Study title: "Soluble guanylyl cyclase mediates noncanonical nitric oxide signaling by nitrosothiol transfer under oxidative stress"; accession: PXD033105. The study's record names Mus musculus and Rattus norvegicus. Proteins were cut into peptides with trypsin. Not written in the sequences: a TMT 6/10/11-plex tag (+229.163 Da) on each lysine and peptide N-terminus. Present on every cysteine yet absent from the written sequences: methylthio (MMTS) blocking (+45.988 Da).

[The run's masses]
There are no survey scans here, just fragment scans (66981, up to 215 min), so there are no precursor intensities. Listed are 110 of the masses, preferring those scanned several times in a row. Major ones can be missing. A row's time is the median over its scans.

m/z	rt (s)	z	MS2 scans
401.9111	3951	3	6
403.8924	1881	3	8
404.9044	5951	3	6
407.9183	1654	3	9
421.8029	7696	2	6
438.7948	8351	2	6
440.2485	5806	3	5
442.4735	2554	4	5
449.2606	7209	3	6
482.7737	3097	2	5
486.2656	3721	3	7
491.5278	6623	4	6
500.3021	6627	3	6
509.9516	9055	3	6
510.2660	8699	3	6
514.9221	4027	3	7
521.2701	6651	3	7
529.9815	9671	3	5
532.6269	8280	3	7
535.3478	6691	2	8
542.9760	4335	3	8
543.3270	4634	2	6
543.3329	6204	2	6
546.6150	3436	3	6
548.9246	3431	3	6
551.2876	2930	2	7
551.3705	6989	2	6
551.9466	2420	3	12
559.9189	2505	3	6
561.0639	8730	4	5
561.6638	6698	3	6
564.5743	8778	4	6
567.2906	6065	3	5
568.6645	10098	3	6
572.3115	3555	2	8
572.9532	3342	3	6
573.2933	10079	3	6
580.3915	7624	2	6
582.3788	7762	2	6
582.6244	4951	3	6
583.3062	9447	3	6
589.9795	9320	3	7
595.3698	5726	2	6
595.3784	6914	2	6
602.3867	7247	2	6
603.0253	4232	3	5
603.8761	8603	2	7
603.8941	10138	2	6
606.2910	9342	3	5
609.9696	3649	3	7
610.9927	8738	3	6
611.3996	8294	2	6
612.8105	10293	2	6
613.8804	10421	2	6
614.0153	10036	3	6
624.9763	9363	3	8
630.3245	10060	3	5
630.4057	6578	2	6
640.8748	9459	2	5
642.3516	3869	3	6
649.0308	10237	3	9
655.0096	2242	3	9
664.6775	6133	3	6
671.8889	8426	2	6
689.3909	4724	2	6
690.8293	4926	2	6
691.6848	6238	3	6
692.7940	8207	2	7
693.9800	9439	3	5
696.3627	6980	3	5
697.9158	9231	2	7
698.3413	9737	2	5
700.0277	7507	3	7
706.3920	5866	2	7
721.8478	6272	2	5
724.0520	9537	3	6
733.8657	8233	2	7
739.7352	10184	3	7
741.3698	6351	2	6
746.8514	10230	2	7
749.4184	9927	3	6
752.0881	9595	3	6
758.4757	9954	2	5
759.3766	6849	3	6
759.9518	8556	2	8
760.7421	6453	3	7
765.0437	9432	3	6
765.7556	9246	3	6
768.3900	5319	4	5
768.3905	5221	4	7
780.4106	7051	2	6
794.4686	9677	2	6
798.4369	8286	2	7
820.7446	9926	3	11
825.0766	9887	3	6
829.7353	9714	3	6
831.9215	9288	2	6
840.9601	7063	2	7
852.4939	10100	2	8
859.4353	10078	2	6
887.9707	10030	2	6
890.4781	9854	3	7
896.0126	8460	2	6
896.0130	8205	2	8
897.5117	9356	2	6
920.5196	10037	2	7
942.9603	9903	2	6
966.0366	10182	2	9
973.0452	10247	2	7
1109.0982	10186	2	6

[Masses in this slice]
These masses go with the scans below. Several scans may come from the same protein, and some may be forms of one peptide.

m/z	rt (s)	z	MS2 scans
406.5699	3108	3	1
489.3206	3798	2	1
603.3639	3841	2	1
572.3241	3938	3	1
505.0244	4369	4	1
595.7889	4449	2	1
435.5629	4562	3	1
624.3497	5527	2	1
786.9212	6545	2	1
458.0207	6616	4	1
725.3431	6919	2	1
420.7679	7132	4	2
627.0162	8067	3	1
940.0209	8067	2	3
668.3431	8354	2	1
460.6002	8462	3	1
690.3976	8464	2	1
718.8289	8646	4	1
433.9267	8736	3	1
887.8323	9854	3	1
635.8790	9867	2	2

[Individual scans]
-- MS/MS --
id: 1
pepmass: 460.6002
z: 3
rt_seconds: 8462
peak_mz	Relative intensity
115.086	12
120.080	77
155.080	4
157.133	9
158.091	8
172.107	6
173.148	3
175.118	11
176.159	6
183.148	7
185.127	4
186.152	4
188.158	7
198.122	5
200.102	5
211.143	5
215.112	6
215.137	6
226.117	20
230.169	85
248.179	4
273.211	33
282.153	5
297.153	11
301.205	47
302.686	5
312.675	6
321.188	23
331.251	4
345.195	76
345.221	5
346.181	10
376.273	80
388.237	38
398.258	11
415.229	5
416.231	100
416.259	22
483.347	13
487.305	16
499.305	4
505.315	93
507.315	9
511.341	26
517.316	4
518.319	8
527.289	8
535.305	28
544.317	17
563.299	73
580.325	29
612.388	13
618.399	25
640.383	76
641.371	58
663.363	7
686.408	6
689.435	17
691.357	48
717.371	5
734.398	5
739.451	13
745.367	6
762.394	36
Fragment assignments:
y1	376.273
y2	505.315
y3	618.399
y4	689.435
y4 2+	345.221
b1	345.195
b2	416.231
b3	563.299
b4	691.357
b5	762.394
y2-H2O	487.305
b5-NH3	745.367
a2	388.237
a3	535.305
a4	663.363
a5	734.398
internal AL-CO	157.133
internal QA-CO	172.107
internal AL	185.127
internal QA	200.102
imm(F)	120.080
tag ion	230.169
Peptide call: DAFQALEK 99%
Likely co-fragmented peptide: APLEVPQALGR (3+), giving y1 175.118, b2 398.258, y4 416.259, b3 511.341, y5 544.317, b4 640.383, y6 641.371, b5 739.451

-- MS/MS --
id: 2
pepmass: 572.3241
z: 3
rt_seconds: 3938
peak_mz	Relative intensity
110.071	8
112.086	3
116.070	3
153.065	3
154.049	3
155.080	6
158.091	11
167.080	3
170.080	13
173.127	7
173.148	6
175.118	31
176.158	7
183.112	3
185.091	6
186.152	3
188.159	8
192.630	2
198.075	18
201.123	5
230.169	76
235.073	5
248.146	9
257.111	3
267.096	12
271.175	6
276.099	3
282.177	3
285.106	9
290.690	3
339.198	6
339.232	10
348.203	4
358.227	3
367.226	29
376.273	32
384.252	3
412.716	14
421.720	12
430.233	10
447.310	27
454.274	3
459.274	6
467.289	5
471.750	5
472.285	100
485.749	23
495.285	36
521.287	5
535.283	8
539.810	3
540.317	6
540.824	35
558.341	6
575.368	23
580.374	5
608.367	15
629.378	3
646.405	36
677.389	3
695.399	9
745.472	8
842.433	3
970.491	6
Fragment assignments:
y1	376.273
y2	447.310
y3	575.368
y4	646.405
y5	745.472
b1	367.226
b2	495.285
b2 2+	248.146
b3	608.367
b4	695.399
b4 2+	348.203
b5	842.433
b5 2+	421.720
b6	970.491
b6 2+	485.749
b7 2+	535.283
y3-NH3	558.341
y4-NH3	629.378
b4-H2O	677.389
b4-H2O 2+	339.198
b5-H2O 2+	412.716
a1	339.232
a2	467.289
a3	580.374
internal IS-CO	173.127
internal IS-H2O	183.112
internal IS	201.123
internal SM[Oxidation]	235.073
internal M[Oxidation]Q	276.099
imm(H)	110.071
tag ion	230.169
Peptide call: HQISM[Oxidation]QVAQAK 99%

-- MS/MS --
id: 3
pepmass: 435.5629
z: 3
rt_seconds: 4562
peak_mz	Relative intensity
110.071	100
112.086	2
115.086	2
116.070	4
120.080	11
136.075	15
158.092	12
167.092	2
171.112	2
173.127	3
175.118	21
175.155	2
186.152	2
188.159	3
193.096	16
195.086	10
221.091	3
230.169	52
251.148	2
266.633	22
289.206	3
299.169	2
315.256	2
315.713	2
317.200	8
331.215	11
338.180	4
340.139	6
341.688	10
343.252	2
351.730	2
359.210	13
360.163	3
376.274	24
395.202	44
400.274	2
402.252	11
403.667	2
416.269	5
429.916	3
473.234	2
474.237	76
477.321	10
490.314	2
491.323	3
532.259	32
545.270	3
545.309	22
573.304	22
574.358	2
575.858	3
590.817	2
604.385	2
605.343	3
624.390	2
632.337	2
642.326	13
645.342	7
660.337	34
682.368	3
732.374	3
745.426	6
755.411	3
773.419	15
Fragment assignments:
y1	175.118
y2	338.180
y3	395.202
y4	532.259
y4 2+	266.633
y5	645.342
y6	732.374
b1	359.210
b2	474.237
b3	573.304
b4	660.337
b5	773.419
y1-NH3	158.092
b4-H2O	642.326
b5-H2O	755.411
a1	331.215
a3	545.309
a4	632.337
a5	745.426
internal HG-CO	167.092
internal GY-CO	193.096
internal HG	195.086
internal GY	221.091
internal LH	251.148
imm(H)	110.071
imm(R-NH3)	112.086
imm(Y)	136.075
tag ion	230.169
Peptide call: EDVSLHGYR 99%

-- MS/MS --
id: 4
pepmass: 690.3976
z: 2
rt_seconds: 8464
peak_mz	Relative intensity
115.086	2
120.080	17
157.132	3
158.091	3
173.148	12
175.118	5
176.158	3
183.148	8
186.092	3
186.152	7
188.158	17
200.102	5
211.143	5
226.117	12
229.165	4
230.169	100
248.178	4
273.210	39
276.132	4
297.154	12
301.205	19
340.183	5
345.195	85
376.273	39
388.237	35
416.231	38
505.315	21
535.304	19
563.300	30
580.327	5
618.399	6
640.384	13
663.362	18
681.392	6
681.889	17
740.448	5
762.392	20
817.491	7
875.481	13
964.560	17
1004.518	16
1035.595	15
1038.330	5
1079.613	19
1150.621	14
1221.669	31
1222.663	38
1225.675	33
The same neutral mass as scan 1, in a different charge state and at about the same time. Recurring here: that scan's b1, b2, b3, b5, y1, y2 and y3.
Fragment assignments:
y1	376.273
y2	505.315
y3	618.399
y5	817.491
y6	964.560
y7	1035.595
b1	345.195
b2	416.231
b3	563.300
b5	762.392
b6	875.481
b7	1004.518
a2	388.237
a3	535.304
precursor-H2O 2+	681.392
precursor-NH3 2+	681.889
internal QA	200.102
internal FQ	276.132
imm(F)	120.080
tag ion	230.169
Peptide call: DAFQALEK 99%

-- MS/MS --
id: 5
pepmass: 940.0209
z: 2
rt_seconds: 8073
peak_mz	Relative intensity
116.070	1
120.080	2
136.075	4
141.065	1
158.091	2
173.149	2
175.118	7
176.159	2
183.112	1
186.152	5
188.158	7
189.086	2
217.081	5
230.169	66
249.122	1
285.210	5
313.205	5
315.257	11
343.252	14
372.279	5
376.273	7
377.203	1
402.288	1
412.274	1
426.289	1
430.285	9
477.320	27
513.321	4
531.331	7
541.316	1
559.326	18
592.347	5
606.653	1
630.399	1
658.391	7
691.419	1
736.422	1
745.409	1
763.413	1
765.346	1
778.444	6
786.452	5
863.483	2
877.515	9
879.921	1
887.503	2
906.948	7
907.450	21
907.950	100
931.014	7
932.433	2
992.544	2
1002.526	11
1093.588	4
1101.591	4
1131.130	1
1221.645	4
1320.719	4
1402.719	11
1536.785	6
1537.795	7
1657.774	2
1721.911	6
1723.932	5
Fragment assignments:
y1	376.273
y2	477.320
y3	592.347
y4	691.419
y5	778.444
y6	877.515
y7	992.544
y8	1093.588
y9	1221.645
y10	1320.719
y12	1536.785
b1	343.252
b2	430.285
b3	559.326
b4	658.391
b5	786.452
b6	887.503
b7	1002.526
b8	1101.591
b11	1402.719
b2-H2O	412.274
b3-H2O	541.316
a1	315.257
a2	402.288
a3	531.331
a4	630.399
precursor-H2O 2+	931.014
tag ion	230.169
y12 iso1	1537.795
Peptide call: ISEVQTDVSVDTK 99%

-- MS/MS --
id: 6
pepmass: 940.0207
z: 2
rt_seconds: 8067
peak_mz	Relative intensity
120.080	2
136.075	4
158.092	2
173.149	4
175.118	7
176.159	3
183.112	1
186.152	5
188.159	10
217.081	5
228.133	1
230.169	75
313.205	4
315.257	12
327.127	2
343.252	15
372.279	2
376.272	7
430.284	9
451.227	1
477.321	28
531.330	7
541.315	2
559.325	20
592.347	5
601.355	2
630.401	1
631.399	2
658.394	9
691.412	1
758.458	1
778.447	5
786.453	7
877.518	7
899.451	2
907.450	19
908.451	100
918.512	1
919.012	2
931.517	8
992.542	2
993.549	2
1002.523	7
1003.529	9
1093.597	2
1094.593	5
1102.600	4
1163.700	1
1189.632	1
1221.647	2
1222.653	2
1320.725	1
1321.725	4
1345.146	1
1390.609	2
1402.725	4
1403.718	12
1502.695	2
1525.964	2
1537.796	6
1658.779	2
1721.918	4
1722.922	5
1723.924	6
The same precursor as scan 5 and at about the same time. The peaks in common include that scan's y3, y4, y5, y6, y7, y8, y9 and y10.
Fragment assignments:
y1	376.272
y2	477.321
y3	592.347
y4	691.412
y5	778.447
y6	877.518
y7	992.542
y8	1093.597
y9	1221.647
y10	1320.725
b1	343.252
b2	430.284
b3	559.325
b4	658.394
b5	786.453
b7	1002.523
b11	1402.725
b3-H2O	541.315
a1	315.257
a3	531.330
a4	630.401
a5	758.458
tag ion	230.169
y7 iso1	993.549
b7 iso1	1003.529
y9 iso1	1222.653
Peptide call: ISEVQTDVSVDTK 99%

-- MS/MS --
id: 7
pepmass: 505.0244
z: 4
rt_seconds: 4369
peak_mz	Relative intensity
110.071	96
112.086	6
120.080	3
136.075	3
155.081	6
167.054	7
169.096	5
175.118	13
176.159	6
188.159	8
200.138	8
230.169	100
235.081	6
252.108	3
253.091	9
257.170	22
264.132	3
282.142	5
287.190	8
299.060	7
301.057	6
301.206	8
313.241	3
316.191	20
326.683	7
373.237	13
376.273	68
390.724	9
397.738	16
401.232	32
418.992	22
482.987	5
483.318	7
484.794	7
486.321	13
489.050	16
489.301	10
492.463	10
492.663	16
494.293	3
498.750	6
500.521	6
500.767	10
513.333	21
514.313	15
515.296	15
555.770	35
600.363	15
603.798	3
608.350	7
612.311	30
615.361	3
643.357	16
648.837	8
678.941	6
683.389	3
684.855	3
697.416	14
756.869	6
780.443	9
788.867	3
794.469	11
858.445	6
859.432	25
Fragment assignments:
y1	376.273
y2	513.333
y2 2+	257.170
y3	600.363
y4	697.416
y5	794.469
y5 2+	397.738
b1	287.190
b2	401.232
b3	514.313
b4	643.357
b6	858.445
b8 2+	555.770
b9 2+	612.311
b9-NH3 2+	603.798
a2	373.237
a3	486.321
a4	615.361
precursor-H2O 4+	500.521
precursor-NH3 4+	500.767
internal NH	252.108
internal HD	253.091
internal PPS-H2O	264.132
internal PPS	282.142
imm(H)	110.071
tag ion	230.169
Peptide call: GNIETNHDLPPSHK 99%

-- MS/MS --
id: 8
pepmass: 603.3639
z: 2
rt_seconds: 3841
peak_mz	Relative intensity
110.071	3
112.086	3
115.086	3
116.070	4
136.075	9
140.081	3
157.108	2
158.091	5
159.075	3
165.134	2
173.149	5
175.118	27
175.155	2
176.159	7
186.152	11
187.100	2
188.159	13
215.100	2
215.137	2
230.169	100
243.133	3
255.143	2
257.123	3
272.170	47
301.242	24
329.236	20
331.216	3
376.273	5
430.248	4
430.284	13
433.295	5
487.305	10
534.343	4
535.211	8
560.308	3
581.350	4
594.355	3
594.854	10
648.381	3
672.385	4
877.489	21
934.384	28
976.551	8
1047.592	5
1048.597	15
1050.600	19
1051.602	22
Fragment assignments:
y1	376.273
y2	433.295
y3	534.343
y4	648.381
y7	877.489
b1	329.236
b2	430.284
b3	487.305
b5	672.385
a1	301.242
precursor-H2O 2+	594.355
precursor-NH3 2+	594.854
tag ion	230.169
Peptide call: VTGANTGK 99%

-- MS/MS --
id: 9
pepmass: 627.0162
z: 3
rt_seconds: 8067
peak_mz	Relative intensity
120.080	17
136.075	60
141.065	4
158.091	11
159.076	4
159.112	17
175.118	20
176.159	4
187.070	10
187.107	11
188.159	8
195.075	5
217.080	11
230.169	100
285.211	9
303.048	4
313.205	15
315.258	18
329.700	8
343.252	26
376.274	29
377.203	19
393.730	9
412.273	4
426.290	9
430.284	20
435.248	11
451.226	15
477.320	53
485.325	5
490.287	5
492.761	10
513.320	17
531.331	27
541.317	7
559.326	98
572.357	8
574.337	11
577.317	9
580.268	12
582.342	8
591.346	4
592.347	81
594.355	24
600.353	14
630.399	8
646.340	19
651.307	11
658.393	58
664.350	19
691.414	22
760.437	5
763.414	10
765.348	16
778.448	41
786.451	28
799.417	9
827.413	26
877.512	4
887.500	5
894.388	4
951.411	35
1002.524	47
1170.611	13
The same neutral mass as scan 6, at another charge and at about the same time. Recurring here: scan 6's b5, b7, y1, y2, y3, y4, y5 and y6.
Fragment assignments:
y1	376.274
y2	477.320
y3	592.347
y4	691.414
y5	778.448
y6	877.512
b1	343.252
b2	430.284
b3	559.326
b4	658.393
b5	786.451
b6	887.500
b7	1002.524
y3-H2O	574.337
y5-H2O	760.437
b2-H2O	412.273
b3-H2O	541.317
b9-H2O	1170.611
a1	315.258
a3	531.331
a4	630.399
internal VS-CO	159.112
internal VS	187.107
internal SE	217.080
tag ion	230.169
Peptide call: ISEVQTDVSVDTK 99%
Likely co-fragmented peptide: M[Oxidation]ISSYVGENAEFER (3+), giving y1 175.118, y3 451.226, b2 490.287, b3 577.317, y4 580.268, y5 651.307, b4 664.350, y6 765.348, b5 827.413, y7 894.388, y8 951.411

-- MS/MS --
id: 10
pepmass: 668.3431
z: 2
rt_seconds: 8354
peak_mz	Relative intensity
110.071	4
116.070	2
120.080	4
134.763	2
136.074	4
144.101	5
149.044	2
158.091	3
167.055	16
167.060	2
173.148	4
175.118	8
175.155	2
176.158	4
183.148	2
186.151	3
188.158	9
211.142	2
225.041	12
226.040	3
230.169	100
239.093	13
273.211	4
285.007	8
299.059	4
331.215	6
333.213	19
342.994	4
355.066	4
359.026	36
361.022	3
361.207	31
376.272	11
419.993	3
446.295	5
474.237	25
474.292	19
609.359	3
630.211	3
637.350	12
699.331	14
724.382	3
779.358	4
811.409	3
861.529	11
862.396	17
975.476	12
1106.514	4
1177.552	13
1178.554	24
Fragment assignments:
y1	376.272
y4	699.331
y5	862.396
y6	975.476
b1	361.207
b2	474.292
b3	637.350
b4	724.382
b5	811.409
a1	333.213
a2	446.295
a3	609.359
imm(Y)	136.074
tag ion	230.169
Peptide call: MLYSSCK 99%

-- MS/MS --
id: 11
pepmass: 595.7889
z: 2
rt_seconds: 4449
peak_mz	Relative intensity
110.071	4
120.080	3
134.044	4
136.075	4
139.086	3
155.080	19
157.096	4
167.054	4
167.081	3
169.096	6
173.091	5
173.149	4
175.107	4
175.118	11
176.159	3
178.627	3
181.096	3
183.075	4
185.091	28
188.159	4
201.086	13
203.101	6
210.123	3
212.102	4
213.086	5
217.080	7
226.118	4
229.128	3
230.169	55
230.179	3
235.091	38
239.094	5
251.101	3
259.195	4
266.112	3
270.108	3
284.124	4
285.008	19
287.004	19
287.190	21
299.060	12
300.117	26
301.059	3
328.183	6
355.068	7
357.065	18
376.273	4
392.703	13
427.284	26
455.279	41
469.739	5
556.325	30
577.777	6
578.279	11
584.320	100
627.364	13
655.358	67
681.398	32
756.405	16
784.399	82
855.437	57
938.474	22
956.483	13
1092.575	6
Fragment assignments:
y1	134.044
y2	235.091
b1	287.190
b3	455.279
b4	584.320
b5	655.358
b6	784.399
b7	855.437
b8	956.483
y2-H2O	217.080
b8-H2O	938.474
a1	259.195
a3	427.284
a4	556.325
a5	627.364
a6	756.405
internal AT-H2O	155.080
internal PA	169.096
internal AT	173.091
internal TT-CO	175.107
internal AE-H2O	183.075
internal TT-H2O	185.091
internal AE	201.086
internal TT	203.101
tag ion	230.169
Peptide call: GPAEAEATTD 99%

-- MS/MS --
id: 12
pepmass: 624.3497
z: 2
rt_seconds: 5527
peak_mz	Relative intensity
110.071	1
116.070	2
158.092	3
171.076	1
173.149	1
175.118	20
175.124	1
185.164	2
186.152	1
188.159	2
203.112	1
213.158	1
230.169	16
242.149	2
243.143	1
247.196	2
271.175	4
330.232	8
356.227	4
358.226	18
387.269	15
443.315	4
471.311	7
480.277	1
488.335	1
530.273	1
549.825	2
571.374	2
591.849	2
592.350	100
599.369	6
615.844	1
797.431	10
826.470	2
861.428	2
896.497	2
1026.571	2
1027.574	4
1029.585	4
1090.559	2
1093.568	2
Fragment assignments:
y1	175.118
y3	387.269
b1	358.226
b2	471.311
b3	599.369
b5	861.428
y1-NH3	158.092
y2-NH3	271.175
y7-CH4SO	826.470
b5-CH4SO	797.431
b6-CH4SO	896.497
a1	330.232
a2	443.315
a3	571.374
precursor-CH4SO 2+	592.350
tag ion	230.169
Peptide call: QLQM[Oxidation]DVIR 99%

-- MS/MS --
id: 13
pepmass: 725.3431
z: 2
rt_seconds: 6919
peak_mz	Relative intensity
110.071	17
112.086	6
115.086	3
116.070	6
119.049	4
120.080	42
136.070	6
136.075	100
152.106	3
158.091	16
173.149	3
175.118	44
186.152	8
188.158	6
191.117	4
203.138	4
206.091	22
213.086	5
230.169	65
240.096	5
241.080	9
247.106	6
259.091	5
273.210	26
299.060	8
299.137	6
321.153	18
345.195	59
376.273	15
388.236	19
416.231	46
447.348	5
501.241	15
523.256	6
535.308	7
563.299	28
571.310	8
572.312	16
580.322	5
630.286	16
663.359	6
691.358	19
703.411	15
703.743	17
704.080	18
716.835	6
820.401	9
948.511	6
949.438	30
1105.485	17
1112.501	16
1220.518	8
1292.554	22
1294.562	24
Fragment assignments:
y1	175.118
y3	501.241
y4	630.286
y8	1105.485
b1	345.195
b2	416.231
b3	563.299
b4	691.358
b5	820.401
b6	949.438
b7	1112.501
y1-NH3	158.091
y2-NH3	321.153
a2	388.236
a3	535.308
a4	663.359
precursor-NH3 2+	716.835
internal EE-H2O	241.080
internal EE	259.091
imm(R-NH3)	112.086
imm(F)	120.080
imm(Y)	136.075
tag ion	230.169
Peptide call: DAFQEEYYR 99%

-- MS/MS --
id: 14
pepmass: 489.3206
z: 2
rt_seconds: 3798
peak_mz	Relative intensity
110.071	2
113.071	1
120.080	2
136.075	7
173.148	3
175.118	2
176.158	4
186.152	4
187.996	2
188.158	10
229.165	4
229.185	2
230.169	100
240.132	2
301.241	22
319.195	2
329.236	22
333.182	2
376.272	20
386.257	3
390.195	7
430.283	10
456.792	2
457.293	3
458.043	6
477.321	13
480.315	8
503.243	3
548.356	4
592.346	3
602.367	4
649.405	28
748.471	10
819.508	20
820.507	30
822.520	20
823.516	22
Fragment assignments: none made
Peptide call: unassigned

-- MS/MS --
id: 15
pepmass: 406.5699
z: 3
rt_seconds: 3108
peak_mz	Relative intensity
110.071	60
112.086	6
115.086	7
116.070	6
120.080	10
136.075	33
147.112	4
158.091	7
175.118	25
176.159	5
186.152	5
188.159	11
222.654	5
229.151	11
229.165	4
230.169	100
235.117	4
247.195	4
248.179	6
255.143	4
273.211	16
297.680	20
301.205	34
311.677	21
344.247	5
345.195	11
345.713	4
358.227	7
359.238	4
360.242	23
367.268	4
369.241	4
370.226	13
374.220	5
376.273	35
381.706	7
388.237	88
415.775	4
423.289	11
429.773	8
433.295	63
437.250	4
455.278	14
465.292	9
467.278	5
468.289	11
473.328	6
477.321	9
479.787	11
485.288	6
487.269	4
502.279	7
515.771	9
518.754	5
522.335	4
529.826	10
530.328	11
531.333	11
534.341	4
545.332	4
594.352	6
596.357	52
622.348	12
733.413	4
Fragment assignments:
y1	376.273
y2	433.295
y3	596.357
y4	733.413
b1	301.205
b2	388.237
b3	485.288
b4	622.348
b4 2+	311.677
b2-H2O	370.226
b3-H2O	467.278
a1	273.211
a2	360.242
a4	594.352
internal PH	235.117
imm(H)	110.071
imm(Y)	136.075
tag ion	230.169
Peptide call: ASPHYGK 99%

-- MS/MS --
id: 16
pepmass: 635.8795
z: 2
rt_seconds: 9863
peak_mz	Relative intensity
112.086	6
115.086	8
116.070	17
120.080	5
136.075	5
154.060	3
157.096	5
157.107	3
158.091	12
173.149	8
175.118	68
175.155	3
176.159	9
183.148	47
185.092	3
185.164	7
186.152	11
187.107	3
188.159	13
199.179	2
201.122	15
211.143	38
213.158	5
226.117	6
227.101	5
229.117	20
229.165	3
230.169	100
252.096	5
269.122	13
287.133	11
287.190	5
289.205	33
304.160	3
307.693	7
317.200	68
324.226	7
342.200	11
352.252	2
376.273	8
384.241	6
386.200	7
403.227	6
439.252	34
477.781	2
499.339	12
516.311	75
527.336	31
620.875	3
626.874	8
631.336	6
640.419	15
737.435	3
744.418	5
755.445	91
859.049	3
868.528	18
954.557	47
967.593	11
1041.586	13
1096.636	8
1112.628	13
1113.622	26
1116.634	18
Fragment assignments:
y1	175.118
y2	304.160
y3	403.227
y4	516.311
y5	631.336
y6	744.418
y8	954.557
y8 2+	477.781
b1	317.200
b3	527.336
b4	640.419
b5	755.445
b6	868.528
b7	967.593
b8	1096.636
y1-H2O	157.107
y1-NH3	158.091
y2-NH3	287.133
y3-NH3	386.200
b5-H2O	737.435
a1	289.205
a3	499.339
precursor-H2O 2+	626.874
internal PL-CO	183.148
internal IV-CO	185.164
internal LD-CO	201.122
internal PL	211.143
internal IV	213.158
internal LD	229.117
internal PLL	324.226
internal LLD	342.200
internal PLLD	439.252
imm(R-NH3)	112.086
tag ion	230.169
Peptide call: SPLLDIVER 99%

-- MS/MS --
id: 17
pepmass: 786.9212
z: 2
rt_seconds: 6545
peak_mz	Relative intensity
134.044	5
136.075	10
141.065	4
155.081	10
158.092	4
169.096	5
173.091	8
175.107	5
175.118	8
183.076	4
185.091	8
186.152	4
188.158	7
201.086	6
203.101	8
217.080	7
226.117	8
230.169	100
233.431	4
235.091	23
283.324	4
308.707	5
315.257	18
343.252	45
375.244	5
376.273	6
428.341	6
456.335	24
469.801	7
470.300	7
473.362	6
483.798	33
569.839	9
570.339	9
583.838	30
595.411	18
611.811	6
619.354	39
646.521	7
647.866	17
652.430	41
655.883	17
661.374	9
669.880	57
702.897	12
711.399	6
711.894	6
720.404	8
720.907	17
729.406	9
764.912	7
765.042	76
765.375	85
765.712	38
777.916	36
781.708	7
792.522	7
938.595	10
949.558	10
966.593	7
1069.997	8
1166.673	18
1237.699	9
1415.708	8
Against scan 11, the neutral mass is about 382.26 Da heavier. The peaks in common include that scan's y1 and y2. Moved by the same mass: scan 11's b4 to 966.593 (b7 here), b6 to 1166.673 (b9 here), b7 to 1237.699 (b10 here).
Fragment assignments:
y1	134.044
y2	235.091
b1	343.252
b2	456.335
b7	966.593
b7 2+	483.798
b9	1166.673
b9 2+	583.838
b10	1237.699
b10 2+	619.354
b11 2+	669.880
b12 2+	720.404
y2-H2O	217.080
b3-NH3	595.411
b4-NH3	652.430
b7-NH3	949.558
b12-H2O 2+	711.399
b12-NH3 2+	711.894
a1	315.257
a2	428.341
a7	938.595
precursor-H2O 2+	777.916
internal GP	155.081
internal PA	169.096
internal AT	173.091
internal TT-CO	175.107
internal AE-H2O	183.076
internal TT-H2O	185.091
internal AE	201.086
internal TT	203.101
internal GPA	226.117
tag ion	230.169
Peptide call: LIRGPAEAEATTD 99%

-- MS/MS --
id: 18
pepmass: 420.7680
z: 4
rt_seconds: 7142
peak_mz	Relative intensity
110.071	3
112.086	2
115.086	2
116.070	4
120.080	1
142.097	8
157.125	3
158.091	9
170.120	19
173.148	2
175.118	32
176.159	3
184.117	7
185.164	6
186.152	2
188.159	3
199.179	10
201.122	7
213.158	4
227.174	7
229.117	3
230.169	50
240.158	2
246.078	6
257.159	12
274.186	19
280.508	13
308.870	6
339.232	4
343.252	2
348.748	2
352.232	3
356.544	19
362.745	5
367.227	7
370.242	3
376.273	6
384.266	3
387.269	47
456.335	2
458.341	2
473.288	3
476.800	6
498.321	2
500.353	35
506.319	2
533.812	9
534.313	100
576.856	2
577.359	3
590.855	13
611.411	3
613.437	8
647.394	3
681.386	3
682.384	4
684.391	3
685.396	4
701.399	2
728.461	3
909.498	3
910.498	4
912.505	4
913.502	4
Fragment assignments:
y1	175.118
y2	274.186
y3	387.269
y4	500.353
y5	613.437
y6	728.461
b1	367.227
b1 2+	184.117
b2 2+	362.745
b3 3+	280.508
b4 2+	476.800
b5 2+	534.313
b5 3+	356.544
b6 2+	590.855
b7 2+	647.394
y1-NH3	158.091
y2-NH3	257.159
y3-NH3	370.242
a1	339.232
internal IV-CO	185.164
internal IL-CO	199.179
internal DI-CO	201.122
internal IV	213.158
internal IL	227.174
internal DI	229.117
internal KD	473.288
internal KDID	701.399
imm(H)	110.071
imm(R-NH3)	112.086
tag ion	230.169
Peptide call: HKDIDILIVR 99%

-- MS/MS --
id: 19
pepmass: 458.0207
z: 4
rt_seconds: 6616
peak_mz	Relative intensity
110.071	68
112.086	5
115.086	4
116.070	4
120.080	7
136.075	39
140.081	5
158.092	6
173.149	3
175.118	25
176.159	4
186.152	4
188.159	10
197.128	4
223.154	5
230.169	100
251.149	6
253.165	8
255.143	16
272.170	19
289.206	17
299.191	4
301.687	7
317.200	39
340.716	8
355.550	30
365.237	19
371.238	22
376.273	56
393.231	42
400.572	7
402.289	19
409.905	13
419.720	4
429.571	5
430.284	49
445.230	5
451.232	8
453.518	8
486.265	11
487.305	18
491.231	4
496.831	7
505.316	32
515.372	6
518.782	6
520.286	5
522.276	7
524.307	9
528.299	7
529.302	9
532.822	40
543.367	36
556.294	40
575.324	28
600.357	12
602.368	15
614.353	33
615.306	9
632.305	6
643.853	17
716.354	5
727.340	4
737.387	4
Fragment assignments:
y1	376.273
y2	505.316
y2 2+	253.165
y3	602.368
y3 2+	301.687
y6 2+	518.782
y7 2+	575.324
y8 2+	643.853
y8 3+	429.571
b1	317.200
b2	430.284
b3	543.367
b4 2+	340.716
b7 2+	532.822
b7 3+	355.550
b8 2+	614.353
b8 3+	409.905
y2-H2O	487.305
b7-NH3 2+	524.307
a1	289.206
a2	402.289
a3	515.372
precursor-H2O 4+	453.518
internal LH-CO	223.154
internal LH	251.149
internal HLRD	522.276
imm(H)	110.071
imm(R-NH3)	112.086
imm(Y)	136.075
tag ion	230.169
Peptide call: SLLHLRDYPEK 99%
Likely co-fragmented peptide: YYPTEDVPR (3+), giving y1 175.118, y2 272.170, y3 371.238, y4 486.265, b2 556.294, y5 615.306, y6 716.354

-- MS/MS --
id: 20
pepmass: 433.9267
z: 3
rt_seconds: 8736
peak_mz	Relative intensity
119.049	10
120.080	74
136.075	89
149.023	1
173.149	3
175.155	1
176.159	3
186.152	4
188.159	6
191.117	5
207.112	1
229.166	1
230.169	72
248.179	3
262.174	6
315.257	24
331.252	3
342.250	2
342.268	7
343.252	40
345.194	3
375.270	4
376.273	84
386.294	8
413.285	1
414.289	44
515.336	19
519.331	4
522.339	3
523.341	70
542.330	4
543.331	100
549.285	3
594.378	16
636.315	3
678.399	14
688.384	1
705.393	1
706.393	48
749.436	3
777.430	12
Fragment assignments:
y1	376.273
y2	523.341
y2 2+	262.174
y3	594.378
b1	343.252
b2	414.289
b3	543.331
b4	706.393
b5	777.430
b4-H2O	688.384
a1	315.257
a2	386.294
a3	515.336
a4	678.399
a5	749.436
imm(F)	120.080
imm(Y)	136.075
tag ion	230.169
Peptide call: IAEYAFK 99%

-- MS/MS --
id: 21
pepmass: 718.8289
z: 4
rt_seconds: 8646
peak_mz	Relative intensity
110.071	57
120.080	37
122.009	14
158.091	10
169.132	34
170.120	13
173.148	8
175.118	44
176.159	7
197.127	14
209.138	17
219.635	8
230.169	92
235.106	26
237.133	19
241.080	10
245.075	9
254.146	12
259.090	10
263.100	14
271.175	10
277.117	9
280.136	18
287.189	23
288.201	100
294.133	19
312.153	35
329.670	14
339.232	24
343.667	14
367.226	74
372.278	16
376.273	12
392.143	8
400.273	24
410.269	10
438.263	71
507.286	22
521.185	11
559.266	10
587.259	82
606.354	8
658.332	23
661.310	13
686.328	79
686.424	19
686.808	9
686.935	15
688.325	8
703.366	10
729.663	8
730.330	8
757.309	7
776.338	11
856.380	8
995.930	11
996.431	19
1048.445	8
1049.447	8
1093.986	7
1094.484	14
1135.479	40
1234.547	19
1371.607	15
Fragment assignments:
y1	175.118
y2	288.201
y5	661.310
y6	776.338
y9	1048.445
y10	1135.479
y11	1234.547
y12	1371.607
y17 2+	995.930
y19 2+	1093.986
y19 3+	729.663
b1	367.226
b2	438.263
b2 2+	219.635
b3	587.259
b3 2+	294.133
b4	686.328
b4 2+	343.667
y1-NH3	158.091
y2-NH3	271.175
a1	339.232
a2	410.269
a3	559.266
a4	658.332
internal VP-CO	169.132
internal VP	197.127
internal VH-CO	209.138
internal DF-CO	235.106
internal VH	237.133
internal EE-H2O	241.080
internal DE	245.075
internal EE	259.090
internal DF	263.100
internal FE	277.117
internal PVD	312.153
internal DFE	392.143
internal DFEE	521.185
imm(H)	110.071
imm(F)	120.080
tag ion	230.169
y17 2+ iso1	996.431
y9 iso1	1049.447
y19 2+ iso1	1094.484
Peptide call: HACVPVDFEEVHVSSNADEEDIR 99%

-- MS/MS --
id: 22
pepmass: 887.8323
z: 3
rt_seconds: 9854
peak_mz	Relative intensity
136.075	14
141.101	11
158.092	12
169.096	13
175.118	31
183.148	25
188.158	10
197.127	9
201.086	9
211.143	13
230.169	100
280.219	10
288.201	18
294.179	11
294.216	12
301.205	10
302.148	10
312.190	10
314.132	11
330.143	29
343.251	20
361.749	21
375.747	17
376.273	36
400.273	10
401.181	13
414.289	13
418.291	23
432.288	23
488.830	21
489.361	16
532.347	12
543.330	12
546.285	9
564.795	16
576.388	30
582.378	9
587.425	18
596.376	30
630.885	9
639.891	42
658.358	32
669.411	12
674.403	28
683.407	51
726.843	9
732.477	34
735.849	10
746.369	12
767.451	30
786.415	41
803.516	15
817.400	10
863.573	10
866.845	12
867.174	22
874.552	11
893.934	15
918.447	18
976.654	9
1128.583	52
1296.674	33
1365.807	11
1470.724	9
Fragment assignments:
y1	175.118
y2	288.201
y4	546.285
y6	746.369
y7	817.400
y8	918.447
y10	1128.583
y10 2+	564.795
y12	1296.674
y14	1470.724
b1	587.425
b1 2+	294.216
b2 2+	375.747
b3	863.573
b3 2+	432.288
b4	976.654
b4 2+	488.830
b5 2+	532.347
b6 2+	596.376
b7 2+	639.891
b8	1365.807
b8 2+	683.407
b10 2+	767.451
y1-NH3	158.092
b2-H2O	732.477
b7-H2O 2+	630.885
b8-H2O 2+	674.403
internal PA-CO	141.101
internal PA	169.096
internal PL-CO	183.148
internal AE	201.086
internal PL	211.143
internal PLT-H2O	294.179
internal PLT	312.190
imm(Y)	136.075
tag ion	230.169
Peptide call: KYLLSQSSPAPLTAAEEELR 99%

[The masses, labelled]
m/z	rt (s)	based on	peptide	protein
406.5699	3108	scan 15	ASPHYGK	Agpat4
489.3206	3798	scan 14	not assigned	-
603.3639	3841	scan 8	VTGANTGK	Rps6kb1
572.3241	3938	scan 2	HQISM[Oxidation]QVAQAK	Agpat4
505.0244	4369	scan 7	GNIETNHDLPPSHK	Idh3g
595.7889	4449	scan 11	GPAEAEATTD	Twf1
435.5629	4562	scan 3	EDVSLHGYR	Twf1
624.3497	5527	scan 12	QLQM[Oxidation]DVIR	Twf1
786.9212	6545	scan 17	LIRGPAEAEATTD	Twf1
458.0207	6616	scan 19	SLLHLRDYPEK	Agpat4
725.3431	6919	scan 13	DAFQEEYYR	Agpat4
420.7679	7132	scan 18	HKDIDILIVR	Idh3g
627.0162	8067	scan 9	ISEVQTDVSVDTK	Twf1
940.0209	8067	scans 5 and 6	ISEVQTDVSVDTK	Twf1
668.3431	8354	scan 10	MLYSSCK	Twf1 (or a close relative)
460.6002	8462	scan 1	DAFQALEK	Twf1
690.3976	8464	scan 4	DAFQALEK	Twf1
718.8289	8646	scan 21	HACVPVDFEEVHVSSNADEEDIR	Idh3g
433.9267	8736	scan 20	IAEYAFK	Idh3g
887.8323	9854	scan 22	KYLLSQSSPAPLTAAEEELR	Twf1
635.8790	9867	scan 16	SPLLDIVER	Twf1

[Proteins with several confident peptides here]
- Scans 1, 3, 4, 5, 6, 9, 10, 11, 12, 16, 17 and 22: 9 peptides of Twinfilin-1 (Twf1, Q5RJR2, Rattus norvegicus). These scans cover residues 127-155, 159-171, 185-192, 270-293 and 338-350 of its 350 residues. 1 of the peptides could also come from a close relative.
- Scans 2, 13, 15 and 19: 4 peptides of 1-acyl-sn-glycerol-3-phosphate acyltransferase delta (Agpat4, Q924S1, Rattus norvegicus). These scans cover residues 81-87, 158-168, 185-195 and 282-290 of its 378 residues.
- Scans 7, 18, 20 and 21: 4 peptides of Isocitrate dehydrogenase [NAD] subunit gamma 1, mitochondrial (Idh3g, P41565, Rattus norvegicus). These scans cover residues 79-101, 116-129, 158-167 and 200-206 of its 393 residues.